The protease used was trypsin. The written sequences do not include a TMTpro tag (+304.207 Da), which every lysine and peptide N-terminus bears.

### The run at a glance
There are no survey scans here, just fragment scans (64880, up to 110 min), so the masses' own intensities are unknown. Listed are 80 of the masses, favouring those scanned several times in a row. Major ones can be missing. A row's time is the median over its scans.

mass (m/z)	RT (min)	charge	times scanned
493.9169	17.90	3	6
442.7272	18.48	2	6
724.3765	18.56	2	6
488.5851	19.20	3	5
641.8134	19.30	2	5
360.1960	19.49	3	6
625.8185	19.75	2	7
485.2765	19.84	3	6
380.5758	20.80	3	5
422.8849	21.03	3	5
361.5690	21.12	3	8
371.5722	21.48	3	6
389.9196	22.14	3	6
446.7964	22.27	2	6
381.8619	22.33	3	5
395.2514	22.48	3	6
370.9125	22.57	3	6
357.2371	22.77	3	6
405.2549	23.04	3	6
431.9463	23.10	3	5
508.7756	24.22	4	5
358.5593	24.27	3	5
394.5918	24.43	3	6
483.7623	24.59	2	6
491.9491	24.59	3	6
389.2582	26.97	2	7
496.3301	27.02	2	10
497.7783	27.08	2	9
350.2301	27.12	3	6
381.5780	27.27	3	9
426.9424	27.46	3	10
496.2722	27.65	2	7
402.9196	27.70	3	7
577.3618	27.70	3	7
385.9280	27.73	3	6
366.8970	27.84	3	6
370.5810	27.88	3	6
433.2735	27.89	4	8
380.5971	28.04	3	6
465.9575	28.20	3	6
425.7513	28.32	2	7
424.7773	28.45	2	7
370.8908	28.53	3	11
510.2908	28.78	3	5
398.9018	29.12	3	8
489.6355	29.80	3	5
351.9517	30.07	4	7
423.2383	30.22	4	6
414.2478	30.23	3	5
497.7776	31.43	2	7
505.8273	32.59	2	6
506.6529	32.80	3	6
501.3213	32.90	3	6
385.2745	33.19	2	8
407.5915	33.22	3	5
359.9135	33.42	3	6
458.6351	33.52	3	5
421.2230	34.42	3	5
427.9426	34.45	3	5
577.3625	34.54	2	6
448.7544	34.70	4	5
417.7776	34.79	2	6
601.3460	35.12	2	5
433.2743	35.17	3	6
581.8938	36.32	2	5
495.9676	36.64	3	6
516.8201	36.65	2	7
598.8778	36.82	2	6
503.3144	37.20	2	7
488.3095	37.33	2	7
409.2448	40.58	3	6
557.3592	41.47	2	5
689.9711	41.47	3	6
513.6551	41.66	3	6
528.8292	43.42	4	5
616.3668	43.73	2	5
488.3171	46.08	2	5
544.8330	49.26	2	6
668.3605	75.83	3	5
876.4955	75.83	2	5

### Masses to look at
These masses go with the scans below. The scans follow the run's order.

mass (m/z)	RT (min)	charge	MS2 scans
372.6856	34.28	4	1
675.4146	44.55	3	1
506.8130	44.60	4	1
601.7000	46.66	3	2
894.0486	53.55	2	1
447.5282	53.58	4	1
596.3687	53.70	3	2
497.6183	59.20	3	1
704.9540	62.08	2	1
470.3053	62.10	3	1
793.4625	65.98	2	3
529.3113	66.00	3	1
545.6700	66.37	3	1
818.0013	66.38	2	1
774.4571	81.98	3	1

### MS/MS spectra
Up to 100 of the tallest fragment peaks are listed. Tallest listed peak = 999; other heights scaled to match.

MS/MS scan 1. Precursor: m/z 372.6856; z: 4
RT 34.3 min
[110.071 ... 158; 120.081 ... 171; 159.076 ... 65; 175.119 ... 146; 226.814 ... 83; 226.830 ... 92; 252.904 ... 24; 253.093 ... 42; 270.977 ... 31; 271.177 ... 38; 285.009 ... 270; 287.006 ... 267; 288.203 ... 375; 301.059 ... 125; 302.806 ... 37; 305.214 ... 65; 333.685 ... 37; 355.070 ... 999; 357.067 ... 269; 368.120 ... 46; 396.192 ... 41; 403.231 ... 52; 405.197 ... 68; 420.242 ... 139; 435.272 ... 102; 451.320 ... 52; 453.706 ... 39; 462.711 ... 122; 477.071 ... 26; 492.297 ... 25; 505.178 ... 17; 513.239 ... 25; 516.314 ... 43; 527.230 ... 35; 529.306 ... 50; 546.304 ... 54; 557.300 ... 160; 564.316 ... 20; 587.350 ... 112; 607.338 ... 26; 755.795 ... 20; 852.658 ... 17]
Peak identities:
288.20	y2
120.08	immonium F
557.30	b2
110.07	immonium H
175.12	y1
420.24	b1
462.71	b5++
435.27	y3
405.20	b4++
305.21	intact tag
546.30	y4-H2O
529.31	a2
368.12	internal-HDD
396.19	b4-H2O++
453.71	b5-H2O++
271.18	y2-NH3
527.23	b6++
564.32	y4
505.18	internal-HHDD
Peptide: DHHDDEFIR (prob. 0.99)

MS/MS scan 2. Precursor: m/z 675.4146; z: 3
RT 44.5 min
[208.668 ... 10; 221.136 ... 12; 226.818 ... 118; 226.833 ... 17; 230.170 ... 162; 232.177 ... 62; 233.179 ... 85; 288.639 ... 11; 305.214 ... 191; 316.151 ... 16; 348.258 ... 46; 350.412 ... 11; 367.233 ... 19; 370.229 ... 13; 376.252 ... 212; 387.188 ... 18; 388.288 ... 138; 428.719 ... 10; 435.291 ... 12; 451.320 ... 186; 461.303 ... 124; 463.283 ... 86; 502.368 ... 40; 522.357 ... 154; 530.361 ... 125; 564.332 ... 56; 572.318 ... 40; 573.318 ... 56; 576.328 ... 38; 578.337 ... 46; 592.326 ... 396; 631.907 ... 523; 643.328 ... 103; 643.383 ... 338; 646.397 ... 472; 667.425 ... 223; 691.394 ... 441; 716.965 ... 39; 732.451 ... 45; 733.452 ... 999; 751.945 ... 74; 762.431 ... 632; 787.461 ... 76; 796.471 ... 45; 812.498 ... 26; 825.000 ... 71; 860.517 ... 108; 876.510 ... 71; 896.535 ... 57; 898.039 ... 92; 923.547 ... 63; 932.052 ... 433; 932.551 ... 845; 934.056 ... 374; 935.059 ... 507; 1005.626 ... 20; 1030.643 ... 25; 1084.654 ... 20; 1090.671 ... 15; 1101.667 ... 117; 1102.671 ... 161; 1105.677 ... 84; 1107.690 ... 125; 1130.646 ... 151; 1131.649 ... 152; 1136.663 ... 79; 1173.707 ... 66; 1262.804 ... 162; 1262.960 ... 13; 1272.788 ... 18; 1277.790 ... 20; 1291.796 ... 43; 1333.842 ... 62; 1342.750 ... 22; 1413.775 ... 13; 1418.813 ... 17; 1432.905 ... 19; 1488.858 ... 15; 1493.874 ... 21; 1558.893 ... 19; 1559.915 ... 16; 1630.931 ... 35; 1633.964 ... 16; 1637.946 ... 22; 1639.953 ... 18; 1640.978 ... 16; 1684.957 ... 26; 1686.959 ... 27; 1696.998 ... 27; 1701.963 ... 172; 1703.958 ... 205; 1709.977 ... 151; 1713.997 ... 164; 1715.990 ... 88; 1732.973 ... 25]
Peak identities:
733.45	y4
762.43	b5
631.91	y6++
646.40	b7++
691.39	b4
592.33	b3
667.43	y7++
376.25	b1
305.21	intact tag
451.32	y1
1262.80	y6
522.36	y2
530.36	internal-PK
463.28	b2
787.46	b10++
751.95	b9++
825.00	y10++
1333.84	y7
564.33	a3
348.26	a1
1291.80	b7
502.37	internal-PK-CO
716.97	y8++
812.50	internal-PKPNA
1432.91	y8
367.23	y4++
387.19	internal-SEVA
316.15	internal-SEV
435.29	a2
Peptide: ASEVAPKPNAK (prob. 0.99)

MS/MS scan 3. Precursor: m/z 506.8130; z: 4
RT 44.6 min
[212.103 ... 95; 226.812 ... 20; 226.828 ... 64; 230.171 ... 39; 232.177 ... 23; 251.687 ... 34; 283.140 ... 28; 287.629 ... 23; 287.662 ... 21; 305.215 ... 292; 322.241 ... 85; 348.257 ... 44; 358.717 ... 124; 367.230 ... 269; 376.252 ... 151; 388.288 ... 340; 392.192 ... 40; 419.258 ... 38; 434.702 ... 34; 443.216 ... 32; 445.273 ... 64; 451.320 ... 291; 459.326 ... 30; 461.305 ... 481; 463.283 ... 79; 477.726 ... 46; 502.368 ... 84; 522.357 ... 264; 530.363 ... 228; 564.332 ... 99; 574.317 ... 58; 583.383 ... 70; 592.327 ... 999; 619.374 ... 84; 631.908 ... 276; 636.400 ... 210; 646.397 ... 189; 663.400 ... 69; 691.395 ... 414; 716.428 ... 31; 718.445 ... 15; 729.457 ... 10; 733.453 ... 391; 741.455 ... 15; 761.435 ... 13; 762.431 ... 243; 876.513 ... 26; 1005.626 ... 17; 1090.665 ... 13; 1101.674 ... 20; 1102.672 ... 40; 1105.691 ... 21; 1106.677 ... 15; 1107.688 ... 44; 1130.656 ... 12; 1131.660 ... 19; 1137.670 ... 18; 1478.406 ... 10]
Same neutral mass as scan 2, at another charge and at about the same time. The peaks in common include that scan's b4, b5, b7++, y1, y2, y4, y4++ and y6++.
Peak identities:
592.33	b3
691.40	b4
733.45	y4
305.22	intact tag
451.32	y1
631.91	y6++
367.23	y4++
522.36	y2
762.43	b5
530.36	internal-PK
636.40	y3
646.40	b7++
376.25	b1
358.72	y4-NH3++
564.33	a3
212.10	internal-PN
502.37	internal-PK-CO
619.37	y3-NH3
463.28	b2
583.38	y5++
663.40	a4
445.27	b2-H2O
574.32	b3-H2O
348.26	a1
716.43	y4-NH3
283.14	internal-PNA
741.46	internal-PKPN
Peptide: ASEVAPKPNAK (prob. 0.99)

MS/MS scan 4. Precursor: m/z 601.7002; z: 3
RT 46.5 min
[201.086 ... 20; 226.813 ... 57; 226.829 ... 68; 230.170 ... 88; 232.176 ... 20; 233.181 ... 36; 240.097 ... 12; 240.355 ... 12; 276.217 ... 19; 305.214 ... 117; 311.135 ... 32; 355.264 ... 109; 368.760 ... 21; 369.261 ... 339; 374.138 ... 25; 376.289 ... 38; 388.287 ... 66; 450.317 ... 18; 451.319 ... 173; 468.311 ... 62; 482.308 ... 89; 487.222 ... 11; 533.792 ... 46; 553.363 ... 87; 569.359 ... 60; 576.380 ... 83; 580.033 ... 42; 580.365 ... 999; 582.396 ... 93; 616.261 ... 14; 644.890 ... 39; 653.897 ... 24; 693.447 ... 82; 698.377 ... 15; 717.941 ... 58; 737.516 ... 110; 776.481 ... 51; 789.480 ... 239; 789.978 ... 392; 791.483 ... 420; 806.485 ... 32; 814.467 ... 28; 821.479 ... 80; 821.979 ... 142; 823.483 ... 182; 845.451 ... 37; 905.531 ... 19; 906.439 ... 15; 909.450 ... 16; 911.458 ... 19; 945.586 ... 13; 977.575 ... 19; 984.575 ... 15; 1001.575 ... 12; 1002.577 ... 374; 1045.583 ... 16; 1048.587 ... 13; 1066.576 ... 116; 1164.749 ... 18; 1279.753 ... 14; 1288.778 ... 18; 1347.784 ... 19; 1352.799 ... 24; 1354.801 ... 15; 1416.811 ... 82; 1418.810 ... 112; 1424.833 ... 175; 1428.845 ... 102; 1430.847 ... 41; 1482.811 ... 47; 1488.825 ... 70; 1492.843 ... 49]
Peak identities:
580.37	y2
1002.58	y6-CH4SO
369.26	b1++
451.32	y1
305.21	intact tag
1066.58	y6
737.52	b1
482.31	b3++
693.45	y3
776.48	y4-CH4SO
533.79	y6++
374.14	internal-PEM(+15.99)
905.53	y5-CH4SO
1288.78	b6-CH4SO
616.26	internal-PEM(+15.99)IE
487.22	internal-PEM(+15.99)I
Peptide: KPEM(+15.99)IEK (prob. 0.99)

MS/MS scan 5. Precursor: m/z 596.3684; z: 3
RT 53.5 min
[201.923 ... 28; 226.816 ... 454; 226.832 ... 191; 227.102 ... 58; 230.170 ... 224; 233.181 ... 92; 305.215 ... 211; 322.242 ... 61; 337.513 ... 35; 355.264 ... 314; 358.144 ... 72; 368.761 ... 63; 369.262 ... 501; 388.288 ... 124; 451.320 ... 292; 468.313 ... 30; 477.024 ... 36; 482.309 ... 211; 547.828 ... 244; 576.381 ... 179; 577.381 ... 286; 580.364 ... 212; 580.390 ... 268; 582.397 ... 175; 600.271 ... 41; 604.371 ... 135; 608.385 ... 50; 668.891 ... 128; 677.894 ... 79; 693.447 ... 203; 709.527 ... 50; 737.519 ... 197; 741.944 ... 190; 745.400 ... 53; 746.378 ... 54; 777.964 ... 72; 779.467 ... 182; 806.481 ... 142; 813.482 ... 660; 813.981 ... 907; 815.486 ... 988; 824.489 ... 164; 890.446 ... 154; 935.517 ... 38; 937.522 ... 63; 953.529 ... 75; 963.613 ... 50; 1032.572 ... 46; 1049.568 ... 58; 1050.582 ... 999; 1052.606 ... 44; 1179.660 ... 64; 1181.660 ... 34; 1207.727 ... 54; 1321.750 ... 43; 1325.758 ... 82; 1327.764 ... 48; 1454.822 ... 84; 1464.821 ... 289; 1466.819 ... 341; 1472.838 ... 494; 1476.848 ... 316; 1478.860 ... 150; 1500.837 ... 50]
Compared with scan 4, this peptide measures about 16.00 Da lighter. The peaks in common include scan 4's b1, b1++, b3++, y1, y2 and y3. Shifted by that mass: scan 4's y6 to 1050.58.
Peak identities:
1050.58	y6
369.26	b1++
451.32	y1
547.83	b4++
580.36	y2
305.22	intact tag
482.31	b3++
693.45	y3
737.52	b1
824.49	y4
806.48	y4-H2O
604.37	b5++
668.89	b6++
953.53	y5
358.14	internal-PEM
1207.73	b5
709.53	a1
963.61	b3
1032.57	y6-H2O
600.27	internal-PEMIE
935.52	y5-H2O
Peptide: KPEMIEK (prob. 0.99)

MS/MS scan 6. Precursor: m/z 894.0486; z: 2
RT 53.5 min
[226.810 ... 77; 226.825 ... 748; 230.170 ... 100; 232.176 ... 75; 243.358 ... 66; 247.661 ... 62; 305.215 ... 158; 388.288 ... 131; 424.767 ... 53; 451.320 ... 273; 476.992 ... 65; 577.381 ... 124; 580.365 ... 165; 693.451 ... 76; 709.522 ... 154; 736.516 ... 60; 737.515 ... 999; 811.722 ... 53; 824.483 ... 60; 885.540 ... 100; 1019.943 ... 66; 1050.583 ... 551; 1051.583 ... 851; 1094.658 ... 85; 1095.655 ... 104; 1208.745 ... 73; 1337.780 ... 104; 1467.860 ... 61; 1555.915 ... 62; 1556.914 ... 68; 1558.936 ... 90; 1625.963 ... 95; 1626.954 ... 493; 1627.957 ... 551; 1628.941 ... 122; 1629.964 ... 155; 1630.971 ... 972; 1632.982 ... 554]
The same neutral mass as scan 5, in a different charge state and at about the same time. Shared peaks include scan 5's b1, y1, y2, y3, y4 and y6.
Peak identities:
737.52	b1
1050.58	y6
451.32	y1
580.37	y2
305.22	intact tag
709.52	a1
1095.66	b4 isotope
885.54	prec-NH3++
1094.66	b4
693.45	y3
824.48	y4
Peptide: KPEMIEK (prob. 0.98)

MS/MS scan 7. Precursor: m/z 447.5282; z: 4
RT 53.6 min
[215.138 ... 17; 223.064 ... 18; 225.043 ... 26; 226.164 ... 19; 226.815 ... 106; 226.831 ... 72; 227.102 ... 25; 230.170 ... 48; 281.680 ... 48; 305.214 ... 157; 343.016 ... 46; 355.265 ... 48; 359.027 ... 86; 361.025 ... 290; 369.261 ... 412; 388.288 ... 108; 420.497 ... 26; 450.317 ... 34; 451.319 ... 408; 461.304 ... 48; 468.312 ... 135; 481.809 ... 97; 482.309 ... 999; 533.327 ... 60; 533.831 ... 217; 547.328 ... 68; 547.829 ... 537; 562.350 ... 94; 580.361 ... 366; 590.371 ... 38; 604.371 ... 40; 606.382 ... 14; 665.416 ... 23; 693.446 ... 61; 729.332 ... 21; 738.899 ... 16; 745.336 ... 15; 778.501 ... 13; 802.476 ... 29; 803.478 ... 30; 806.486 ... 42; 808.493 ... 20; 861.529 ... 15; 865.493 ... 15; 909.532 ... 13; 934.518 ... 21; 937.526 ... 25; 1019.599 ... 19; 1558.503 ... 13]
Same neutral mass as scan 5, at another charge and at about the same time. Recurring here: scan 5's b1++, b3++, b4++, b5++, y1, y2 and y3.
Peak identities:
482.31	b3++
547.83	b4++
369.26	b1++
451.32	y1
580.36	y2
305.21	intact tag
562.35	y2-H2O
693.45	y3
281.68	y2-H2O++
604.37	b5++
227.10	internal-PE
226.16	y1++
Peptide: KPEMIEK (prob. 0.98)

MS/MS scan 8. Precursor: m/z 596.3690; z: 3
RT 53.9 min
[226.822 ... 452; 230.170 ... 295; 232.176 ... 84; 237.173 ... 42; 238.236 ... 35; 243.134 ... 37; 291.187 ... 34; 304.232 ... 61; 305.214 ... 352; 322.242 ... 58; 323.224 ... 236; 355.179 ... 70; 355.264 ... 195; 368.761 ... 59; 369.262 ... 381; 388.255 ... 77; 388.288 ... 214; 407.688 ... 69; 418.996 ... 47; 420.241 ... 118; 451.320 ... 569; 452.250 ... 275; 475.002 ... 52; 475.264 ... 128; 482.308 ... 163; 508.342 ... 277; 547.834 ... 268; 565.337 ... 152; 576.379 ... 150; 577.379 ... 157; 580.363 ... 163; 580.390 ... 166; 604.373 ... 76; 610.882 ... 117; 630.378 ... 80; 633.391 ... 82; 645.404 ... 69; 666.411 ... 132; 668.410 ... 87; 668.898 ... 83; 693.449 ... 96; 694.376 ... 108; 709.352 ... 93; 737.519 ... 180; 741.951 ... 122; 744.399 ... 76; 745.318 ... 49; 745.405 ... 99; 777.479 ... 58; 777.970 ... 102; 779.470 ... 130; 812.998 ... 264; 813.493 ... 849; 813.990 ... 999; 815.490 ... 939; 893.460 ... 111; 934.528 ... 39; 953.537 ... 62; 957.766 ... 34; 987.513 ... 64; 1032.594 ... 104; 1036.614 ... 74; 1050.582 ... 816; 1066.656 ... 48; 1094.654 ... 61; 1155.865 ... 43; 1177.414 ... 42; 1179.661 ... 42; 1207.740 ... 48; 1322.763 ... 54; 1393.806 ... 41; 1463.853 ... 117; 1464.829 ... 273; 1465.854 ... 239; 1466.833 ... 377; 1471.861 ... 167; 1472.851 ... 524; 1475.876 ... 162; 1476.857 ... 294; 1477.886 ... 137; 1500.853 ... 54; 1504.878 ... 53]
The same neutral mass as scan 7, in a different charge state and at about the same time. Recurring here: that scan's b1++, b3++, b4++, b5++, y1, y2 and y3.
Peak identities:
1050.58	y6
451.32	y1
369.26	b1++
305.21	intact tag
547.83	b4++
737.52	b1
482.31	b3++
580.36	y2
693.45	y3
668.90	b6++
604.37	b5++
953.54	y5
1094.65	b4
1207.74	b5
1066.66	a4
Peptide: KPEMIEK (prob. 0.99)

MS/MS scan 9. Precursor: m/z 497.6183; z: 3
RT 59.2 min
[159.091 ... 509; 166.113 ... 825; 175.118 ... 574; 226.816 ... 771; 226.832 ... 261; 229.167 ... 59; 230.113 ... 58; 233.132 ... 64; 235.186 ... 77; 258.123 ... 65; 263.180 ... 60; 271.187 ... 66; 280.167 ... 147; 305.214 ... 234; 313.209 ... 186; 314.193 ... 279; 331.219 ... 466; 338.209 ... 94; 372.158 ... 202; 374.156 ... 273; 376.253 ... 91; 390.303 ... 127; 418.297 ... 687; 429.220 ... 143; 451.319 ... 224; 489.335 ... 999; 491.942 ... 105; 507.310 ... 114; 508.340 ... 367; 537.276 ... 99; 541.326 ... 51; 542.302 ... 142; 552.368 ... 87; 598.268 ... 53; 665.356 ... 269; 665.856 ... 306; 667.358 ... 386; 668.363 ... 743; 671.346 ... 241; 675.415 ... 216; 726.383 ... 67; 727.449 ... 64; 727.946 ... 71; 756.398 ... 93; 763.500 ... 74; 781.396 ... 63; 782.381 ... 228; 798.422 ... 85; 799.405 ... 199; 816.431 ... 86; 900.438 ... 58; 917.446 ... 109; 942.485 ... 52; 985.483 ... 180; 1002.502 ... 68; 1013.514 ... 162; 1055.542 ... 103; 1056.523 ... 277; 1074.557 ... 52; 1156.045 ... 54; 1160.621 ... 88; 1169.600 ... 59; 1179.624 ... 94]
Peak identities:
489.34	b2
166.11	y2++
418.30	b1
175.12	y1
159.09	immonium W
331.22	y2
314.19	y2-NH3
1056.52	y8-NH3
671.35	y5-NH3
305.21	intact tag
675.42	b3
799.41	y6-NH3
313.21	y2-H2O
985.48	y7-NH3
280.17	y4++
429.22	y3-NH3
542.30	y4-NH3
390.30	a1
491.94	prec-NH3+++
1055.54	y8-H2O
537.28	y8++
1160.62	b7
816.43	y6
798.42	y6-H2O
1002.50	y7
258.12	internal-AW
Peptide: IAWQEIDRR (prob. 0.99)

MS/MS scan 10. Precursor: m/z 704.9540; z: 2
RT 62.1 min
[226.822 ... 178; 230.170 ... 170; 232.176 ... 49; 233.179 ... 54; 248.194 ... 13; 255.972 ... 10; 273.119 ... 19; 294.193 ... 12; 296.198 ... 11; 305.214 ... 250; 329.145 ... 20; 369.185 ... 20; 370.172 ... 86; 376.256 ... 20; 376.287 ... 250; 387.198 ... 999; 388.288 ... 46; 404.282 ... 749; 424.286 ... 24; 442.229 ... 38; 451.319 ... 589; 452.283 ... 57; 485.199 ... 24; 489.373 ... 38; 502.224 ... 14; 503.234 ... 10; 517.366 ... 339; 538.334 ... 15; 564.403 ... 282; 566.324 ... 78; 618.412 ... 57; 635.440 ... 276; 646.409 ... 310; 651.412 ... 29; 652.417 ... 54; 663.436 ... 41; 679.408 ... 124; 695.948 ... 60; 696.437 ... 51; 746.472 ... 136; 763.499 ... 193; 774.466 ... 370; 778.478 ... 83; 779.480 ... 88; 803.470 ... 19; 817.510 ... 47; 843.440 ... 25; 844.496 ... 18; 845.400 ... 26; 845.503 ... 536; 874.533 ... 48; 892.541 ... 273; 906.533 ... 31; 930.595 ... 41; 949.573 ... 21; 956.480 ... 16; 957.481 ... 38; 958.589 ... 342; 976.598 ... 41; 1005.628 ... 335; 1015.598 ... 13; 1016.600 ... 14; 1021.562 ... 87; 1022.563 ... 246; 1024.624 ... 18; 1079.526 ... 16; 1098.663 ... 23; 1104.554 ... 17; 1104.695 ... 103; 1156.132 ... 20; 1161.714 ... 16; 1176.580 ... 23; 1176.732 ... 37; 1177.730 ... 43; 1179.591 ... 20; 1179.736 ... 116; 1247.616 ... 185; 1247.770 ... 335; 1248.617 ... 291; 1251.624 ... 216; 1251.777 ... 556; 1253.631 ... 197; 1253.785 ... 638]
Peak identities:
404.28	b1
451.32	y1
845.50	b5
774.47	b4
958.59	b6
517.37	b2
1005.63	y6
646.41	b3
564.40	y2
635.44	y3
892.54	y5
305.21	intact tag
376.29	a1
763.50	y4
746.47	y4-NH3
695.95	prec-H2O++
618.41	a3
696.44	prec-NH3++
874.53	y5-H2O
817.51	a5
930.60	a6
442.23	internal-IEQA
489.37	a2
329.15	internal-EQA
Peptide: VIEQAIK (prob. 0.75) / VIEQALK (prob. 0.20)
Likely co-fragmented peptide: FNLVQDPDR (2+), giving y3 387.20, y4 502.22, b2 566.32, b3 679.41, b4 778.48, b5 906.53, y8 956.48, b6 1021.56

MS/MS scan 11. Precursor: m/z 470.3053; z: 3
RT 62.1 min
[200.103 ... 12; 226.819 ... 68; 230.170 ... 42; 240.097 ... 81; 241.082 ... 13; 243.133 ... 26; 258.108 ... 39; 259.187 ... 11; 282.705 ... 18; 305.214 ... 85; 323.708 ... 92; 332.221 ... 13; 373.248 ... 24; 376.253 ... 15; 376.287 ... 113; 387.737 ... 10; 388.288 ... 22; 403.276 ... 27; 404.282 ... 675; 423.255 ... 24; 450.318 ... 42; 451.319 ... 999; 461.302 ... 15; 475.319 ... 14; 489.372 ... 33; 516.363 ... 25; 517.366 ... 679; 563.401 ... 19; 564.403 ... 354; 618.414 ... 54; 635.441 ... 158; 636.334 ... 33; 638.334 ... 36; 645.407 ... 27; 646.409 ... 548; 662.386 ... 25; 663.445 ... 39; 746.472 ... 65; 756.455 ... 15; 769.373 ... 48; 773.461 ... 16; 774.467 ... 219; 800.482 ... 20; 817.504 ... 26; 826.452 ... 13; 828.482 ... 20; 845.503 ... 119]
Peak identities:
451.32	y1
517.37	b2
404.28	b1
646.41	b3
564.40	y2
774.47	b4
635.44	y3
845.50	b5
376.29	a1
305.21	intact tag
240.10	internal-EQ-H2O
746.47	y4-NH3
618.41	a3
258.11	internal-EQ
489.37	a2
243.13	internal-IE
817.50	a5
828.48	b5-NH3
282.71	y2++
756.46	b4-H2O
200.10	internal-QA
Peptide: VIEQAIK (prob. 0.75) / VIEQALK (prob. 0.20)

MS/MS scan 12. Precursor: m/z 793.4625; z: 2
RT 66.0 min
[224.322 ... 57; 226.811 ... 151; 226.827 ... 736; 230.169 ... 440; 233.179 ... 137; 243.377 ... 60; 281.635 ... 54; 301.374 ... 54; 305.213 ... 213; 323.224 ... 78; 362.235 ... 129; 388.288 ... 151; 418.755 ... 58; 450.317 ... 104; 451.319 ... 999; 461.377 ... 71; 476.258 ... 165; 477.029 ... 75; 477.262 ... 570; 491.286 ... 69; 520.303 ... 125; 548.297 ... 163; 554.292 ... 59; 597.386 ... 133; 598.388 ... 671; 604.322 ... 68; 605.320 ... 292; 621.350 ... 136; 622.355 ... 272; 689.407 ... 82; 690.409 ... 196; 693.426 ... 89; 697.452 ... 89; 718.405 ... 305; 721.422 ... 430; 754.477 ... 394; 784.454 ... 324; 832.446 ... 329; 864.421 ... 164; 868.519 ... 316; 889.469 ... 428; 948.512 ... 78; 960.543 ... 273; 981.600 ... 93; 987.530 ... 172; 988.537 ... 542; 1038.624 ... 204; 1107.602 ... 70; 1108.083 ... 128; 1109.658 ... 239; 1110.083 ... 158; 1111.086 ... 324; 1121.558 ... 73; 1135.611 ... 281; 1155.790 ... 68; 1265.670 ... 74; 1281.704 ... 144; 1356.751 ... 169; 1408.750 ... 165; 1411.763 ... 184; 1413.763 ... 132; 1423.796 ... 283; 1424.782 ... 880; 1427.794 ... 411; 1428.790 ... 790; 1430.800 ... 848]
Peak identities:
451.32	y1
598.39	y2
477.26	b2
988.54	b8
889.47	b7
754.48	y4
832.45	b6
784.45	prec-H2O++
868.52	y5
718.41	b5
605.32	b4
1135.61	b9
960.54	a8
1109.66	y8
305.21	intact tag
1038.62	y7
690.41	a5
548.30	b3
362.24	b1
520.30	a3
981.60	y6
697.45	y3
1107.60	a9
Peptide: GDAGLNGVFK (prob. 0.99)

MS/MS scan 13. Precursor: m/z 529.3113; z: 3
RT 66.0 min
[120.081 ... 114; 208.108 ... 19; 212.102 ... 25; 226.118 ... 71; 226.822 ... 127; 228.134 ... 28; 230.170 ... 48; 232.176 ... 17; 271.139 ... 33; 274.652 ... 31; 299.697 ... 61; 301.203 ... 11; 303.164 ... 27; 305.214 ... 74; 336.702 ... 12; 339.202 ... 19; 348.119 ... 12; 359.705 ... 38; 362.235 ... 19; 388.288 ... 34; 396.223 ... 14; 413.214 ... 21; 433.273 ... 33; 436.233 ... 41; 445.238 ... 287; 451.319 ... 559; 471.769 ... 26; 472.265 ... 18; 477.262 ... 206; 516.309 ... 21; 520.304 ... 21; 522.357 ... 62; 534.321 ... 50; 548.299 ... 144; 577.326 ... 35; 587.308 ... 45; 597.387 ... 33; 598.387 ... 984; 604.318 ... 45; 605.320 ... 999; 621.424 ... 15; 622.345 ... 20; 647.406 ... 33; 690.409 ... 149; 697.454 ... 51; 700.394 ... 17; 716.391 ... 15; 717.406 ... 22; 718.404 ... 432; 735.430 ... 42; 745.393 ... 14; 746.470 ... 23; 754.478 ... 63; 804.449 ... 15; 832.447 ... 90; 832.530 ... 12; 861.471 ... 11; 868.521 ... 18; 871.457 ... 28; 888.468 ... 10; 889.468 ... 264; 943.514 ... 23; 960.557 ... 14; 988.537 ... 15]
Same neutral mass as scan 12, at another charge and at about the same time. Recurring here: scan 12's b6, b7, b8, y1, y2, y3, y4 and y5.
Peak identities:
605.32	b4
598.39	y2
451.32	y1
718.40	b5
889.47	b7
477.26	b2
690.41	a5
548.30	b3
120.08	immonium F
832.45	b6
305.21	intact tag
754.48	y4
299.70	y2++
697.45	y3
587.31	b4-H2O
577.33	a4
271.14	internal-NGV
871.46	b7-H2O
228.13	internal-LN
520.30	a3
362.24	b1
868.52	y5
700.39	b5-H2O
804.45	a6
988.54	b8
861.47	a7
Peptide: GDAGLNGVFK (prob. 0.99)

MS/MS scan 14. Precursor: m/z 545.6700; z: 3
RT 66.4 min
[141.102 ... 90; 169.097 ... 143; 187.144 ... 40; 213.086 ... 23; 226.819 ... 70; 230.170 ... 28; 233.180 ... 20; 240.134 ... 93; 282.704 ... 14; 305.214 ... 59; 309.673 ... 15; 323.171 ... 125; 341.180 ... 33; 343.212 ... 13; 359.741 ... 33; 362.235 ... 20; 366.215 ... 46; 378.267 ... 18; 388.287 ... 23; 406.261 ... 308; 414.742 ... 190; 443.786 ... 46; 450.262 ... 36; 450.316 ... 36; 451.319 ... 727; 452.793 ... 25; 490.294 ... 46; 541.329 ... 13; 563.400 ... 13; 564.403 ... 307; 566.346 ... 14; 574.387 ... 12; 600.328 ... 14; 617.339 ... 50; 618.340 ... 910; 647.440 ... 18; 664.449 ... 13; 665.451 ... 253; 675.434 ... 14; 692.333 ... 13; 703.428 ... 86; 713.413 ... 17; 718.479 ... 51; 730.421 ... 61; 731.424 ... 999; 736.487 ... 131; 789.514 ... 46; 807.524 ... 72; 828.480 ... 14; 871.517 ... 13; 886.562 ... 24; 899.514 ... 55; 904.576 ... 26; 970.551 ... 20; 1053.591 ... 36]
Peak identities:
731.42	b4
618.34	b3
451.32	y1
406.26	b1
564.40	y2
665.45	y3
169.10	internal-PA
736.49	y4
240.13	internal-PAA
141.10	internal-PA-CO
703.43	a4
807.52	y5
305.21	intact tag
899.51	b6
718.48	y4-H2O
443.79	y6-H2O++
789.51	y5-H2O
1053.59	b8-H2O
359.74	y4-H2O++
341.18	internal-PAAT
904.58	y6
452.79	y6++
886.56	y6-H2O
213.09	internal-PD
970.55	b7
647.44	y3-H2O
378.27	a1
713.41	b4-H2O
600.33	b3-H2O
282.70	y2++
828.48	b5
871.52	a6
Peptide: TPDLPAATLK (prob. 0.99)

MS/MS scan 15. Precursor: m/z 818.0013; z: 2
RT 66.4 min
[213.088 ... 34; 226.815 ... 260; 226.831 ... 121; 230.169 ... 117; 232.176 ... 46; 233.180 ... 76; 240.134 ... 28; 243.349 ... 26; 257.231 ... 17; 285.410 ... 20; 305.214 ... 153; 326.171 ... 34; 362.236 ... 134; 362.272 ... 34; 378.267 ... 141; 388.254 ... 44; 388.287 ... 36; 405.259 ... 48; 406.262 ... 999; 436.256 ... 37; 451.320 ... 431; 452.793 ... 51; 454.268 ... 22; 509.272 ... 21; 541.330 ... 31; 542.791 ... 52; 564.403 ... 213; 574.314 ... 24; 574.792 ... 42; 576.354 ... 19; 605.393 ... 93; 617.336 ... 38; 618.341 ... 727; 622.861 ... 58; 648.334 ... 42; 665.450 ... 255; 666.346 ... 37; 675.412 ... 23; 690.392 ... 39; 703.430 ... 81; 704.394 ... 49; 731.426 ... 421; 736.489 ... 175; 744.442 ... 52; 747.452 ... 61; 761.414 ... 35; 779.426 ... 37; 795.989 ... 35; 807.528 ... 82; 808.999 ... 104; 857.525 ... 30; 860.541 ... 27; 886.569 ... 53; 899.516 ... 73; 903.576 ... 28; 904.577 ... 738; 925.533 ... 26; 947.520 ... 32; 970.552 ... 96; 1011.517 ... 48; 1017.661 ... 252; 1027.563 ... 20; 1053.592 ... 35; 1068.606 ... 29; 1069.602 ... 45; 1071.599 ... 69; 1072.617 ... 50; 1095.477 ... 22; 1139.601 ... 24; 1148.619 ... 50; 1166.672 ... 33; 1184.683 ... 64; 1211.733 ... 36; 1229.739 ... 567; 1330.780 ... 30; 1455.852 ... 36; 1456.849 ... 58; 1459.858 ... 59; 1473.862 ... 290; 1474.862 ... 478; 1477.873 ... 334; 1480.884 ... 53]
Same neutral mass as scan 14, at another charge and at about the same time. Recurring here: that scan's b7, y1, y2, y3, y4, y5, y6 and y6++.
Peak identities:
406.26	b1
904.58	y6
618.34	b3
1229.74	y9
451.32	y1
731.43	b4
665.45	y3
1017.66	y7
564.40	y2
736.49	y4
305.21	intact tag
378.27	a1
809.00	prec-H2O++
970.55	b7
807.53	y5
703.43	a4
899.52	b6
1071.60	b8
1184.68	b9
886.57	y6-H2O
452.79	y6++
1211.73	y9-H2O
1053.59	b8-H2O
326.17	internal-PDL
213.09	internal-PD
1166.67	b9-H2O
240.13	internal-PAA
454.27	internal-PAATL
Peptide: TPDLPAATLK (prob. 0.99)

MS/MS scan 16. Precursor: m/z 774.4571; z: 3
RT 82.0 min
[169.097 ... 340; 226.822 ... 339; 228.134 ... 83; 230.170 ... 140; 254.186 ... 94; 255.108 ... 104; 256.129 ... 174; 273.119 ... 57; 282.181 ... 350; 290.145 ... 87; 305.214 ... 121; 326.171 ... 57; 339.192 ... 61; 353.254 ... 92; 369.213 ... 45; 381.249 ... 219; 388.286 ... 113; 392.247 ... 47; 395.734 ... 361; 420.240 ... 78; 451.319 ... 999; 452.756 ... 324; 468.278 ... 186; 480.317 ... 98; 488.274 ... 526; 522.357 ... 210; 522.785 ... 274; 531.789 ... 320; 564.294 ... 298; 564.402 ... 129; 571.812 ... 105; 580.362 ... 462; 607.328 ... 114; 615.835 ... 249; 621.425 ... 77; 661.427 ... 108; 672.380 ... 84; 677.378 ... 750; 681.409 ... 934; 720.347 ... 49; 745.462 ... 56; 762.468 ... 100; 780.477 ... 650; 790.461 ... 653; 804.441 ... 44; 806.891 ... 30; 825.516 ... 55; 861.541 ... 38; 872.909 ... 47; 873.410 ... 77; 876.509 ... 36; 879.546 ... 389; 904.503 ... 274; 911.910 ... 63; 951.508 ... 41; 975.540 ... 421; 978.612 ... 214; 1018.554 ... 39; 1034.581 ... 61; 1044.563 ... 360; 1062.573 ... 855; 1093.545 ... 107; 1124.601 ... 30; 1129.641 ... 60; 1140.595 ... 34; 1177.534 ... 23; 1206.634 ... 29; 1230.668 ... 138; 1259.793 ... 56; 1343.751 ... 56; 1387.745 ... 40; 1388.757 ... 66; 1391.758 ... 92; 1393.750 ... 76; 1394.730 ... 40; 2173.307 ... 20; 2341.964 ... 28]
Peak identities:
451.32	y1
681.41	y3
1062.57	b8
677.38	b4
790.46	b5
780.48	y4
580.36	y2
975.54	b7
879.55	y5
1044.56	b8-H2O
282.18	internal-PAI
169.10	internal-PA
564.29	b3
904.50	b6
381.25	internal-PAIV
978.61	y6
256.13	internal-ASP
1230.67	b10
305.21	intact tag
255.11	internal-NAS-H2O
762.47	y4-H2O
480.32	internal-PAIVV
228.13	internal-IN
1034.58	a8
273.12	internal-NAS
1343.75	b11
1259.79	y9
392.25	b1
369.21	internal-SPAI
861.54	y5-H2O
876.51	a6
Peptide: SGDLINASPAIVVVTEK (prob. 0.99)

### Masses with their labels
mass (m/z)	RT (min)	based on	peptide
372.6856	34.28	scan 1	DHHDDEFIR
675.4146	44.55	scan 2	ASEVAPKPNAK
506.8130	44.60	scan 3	ASEVAPKPNAK
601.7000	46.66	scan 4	KPEM(+15.99)IEK
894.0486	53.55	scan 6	KPEMIEK
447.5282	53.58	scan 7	KPEMIEK
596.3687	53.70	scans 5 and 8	KPEMIEK
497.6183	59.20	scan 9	IAWQEIDRR
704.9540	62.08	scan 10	VIEQAIK (I or L uncertain)
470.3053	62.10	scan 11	VIEQAIK (I or L uncertain)
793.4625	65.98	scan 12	GDAGLNGVFK
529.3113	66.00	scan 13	GDAGLNGVFK
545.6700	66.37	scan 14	TPDLPAATLK
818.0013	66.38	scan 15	TPDLPAATLK
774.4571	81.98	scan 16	SGDLINASPAIVVVTEK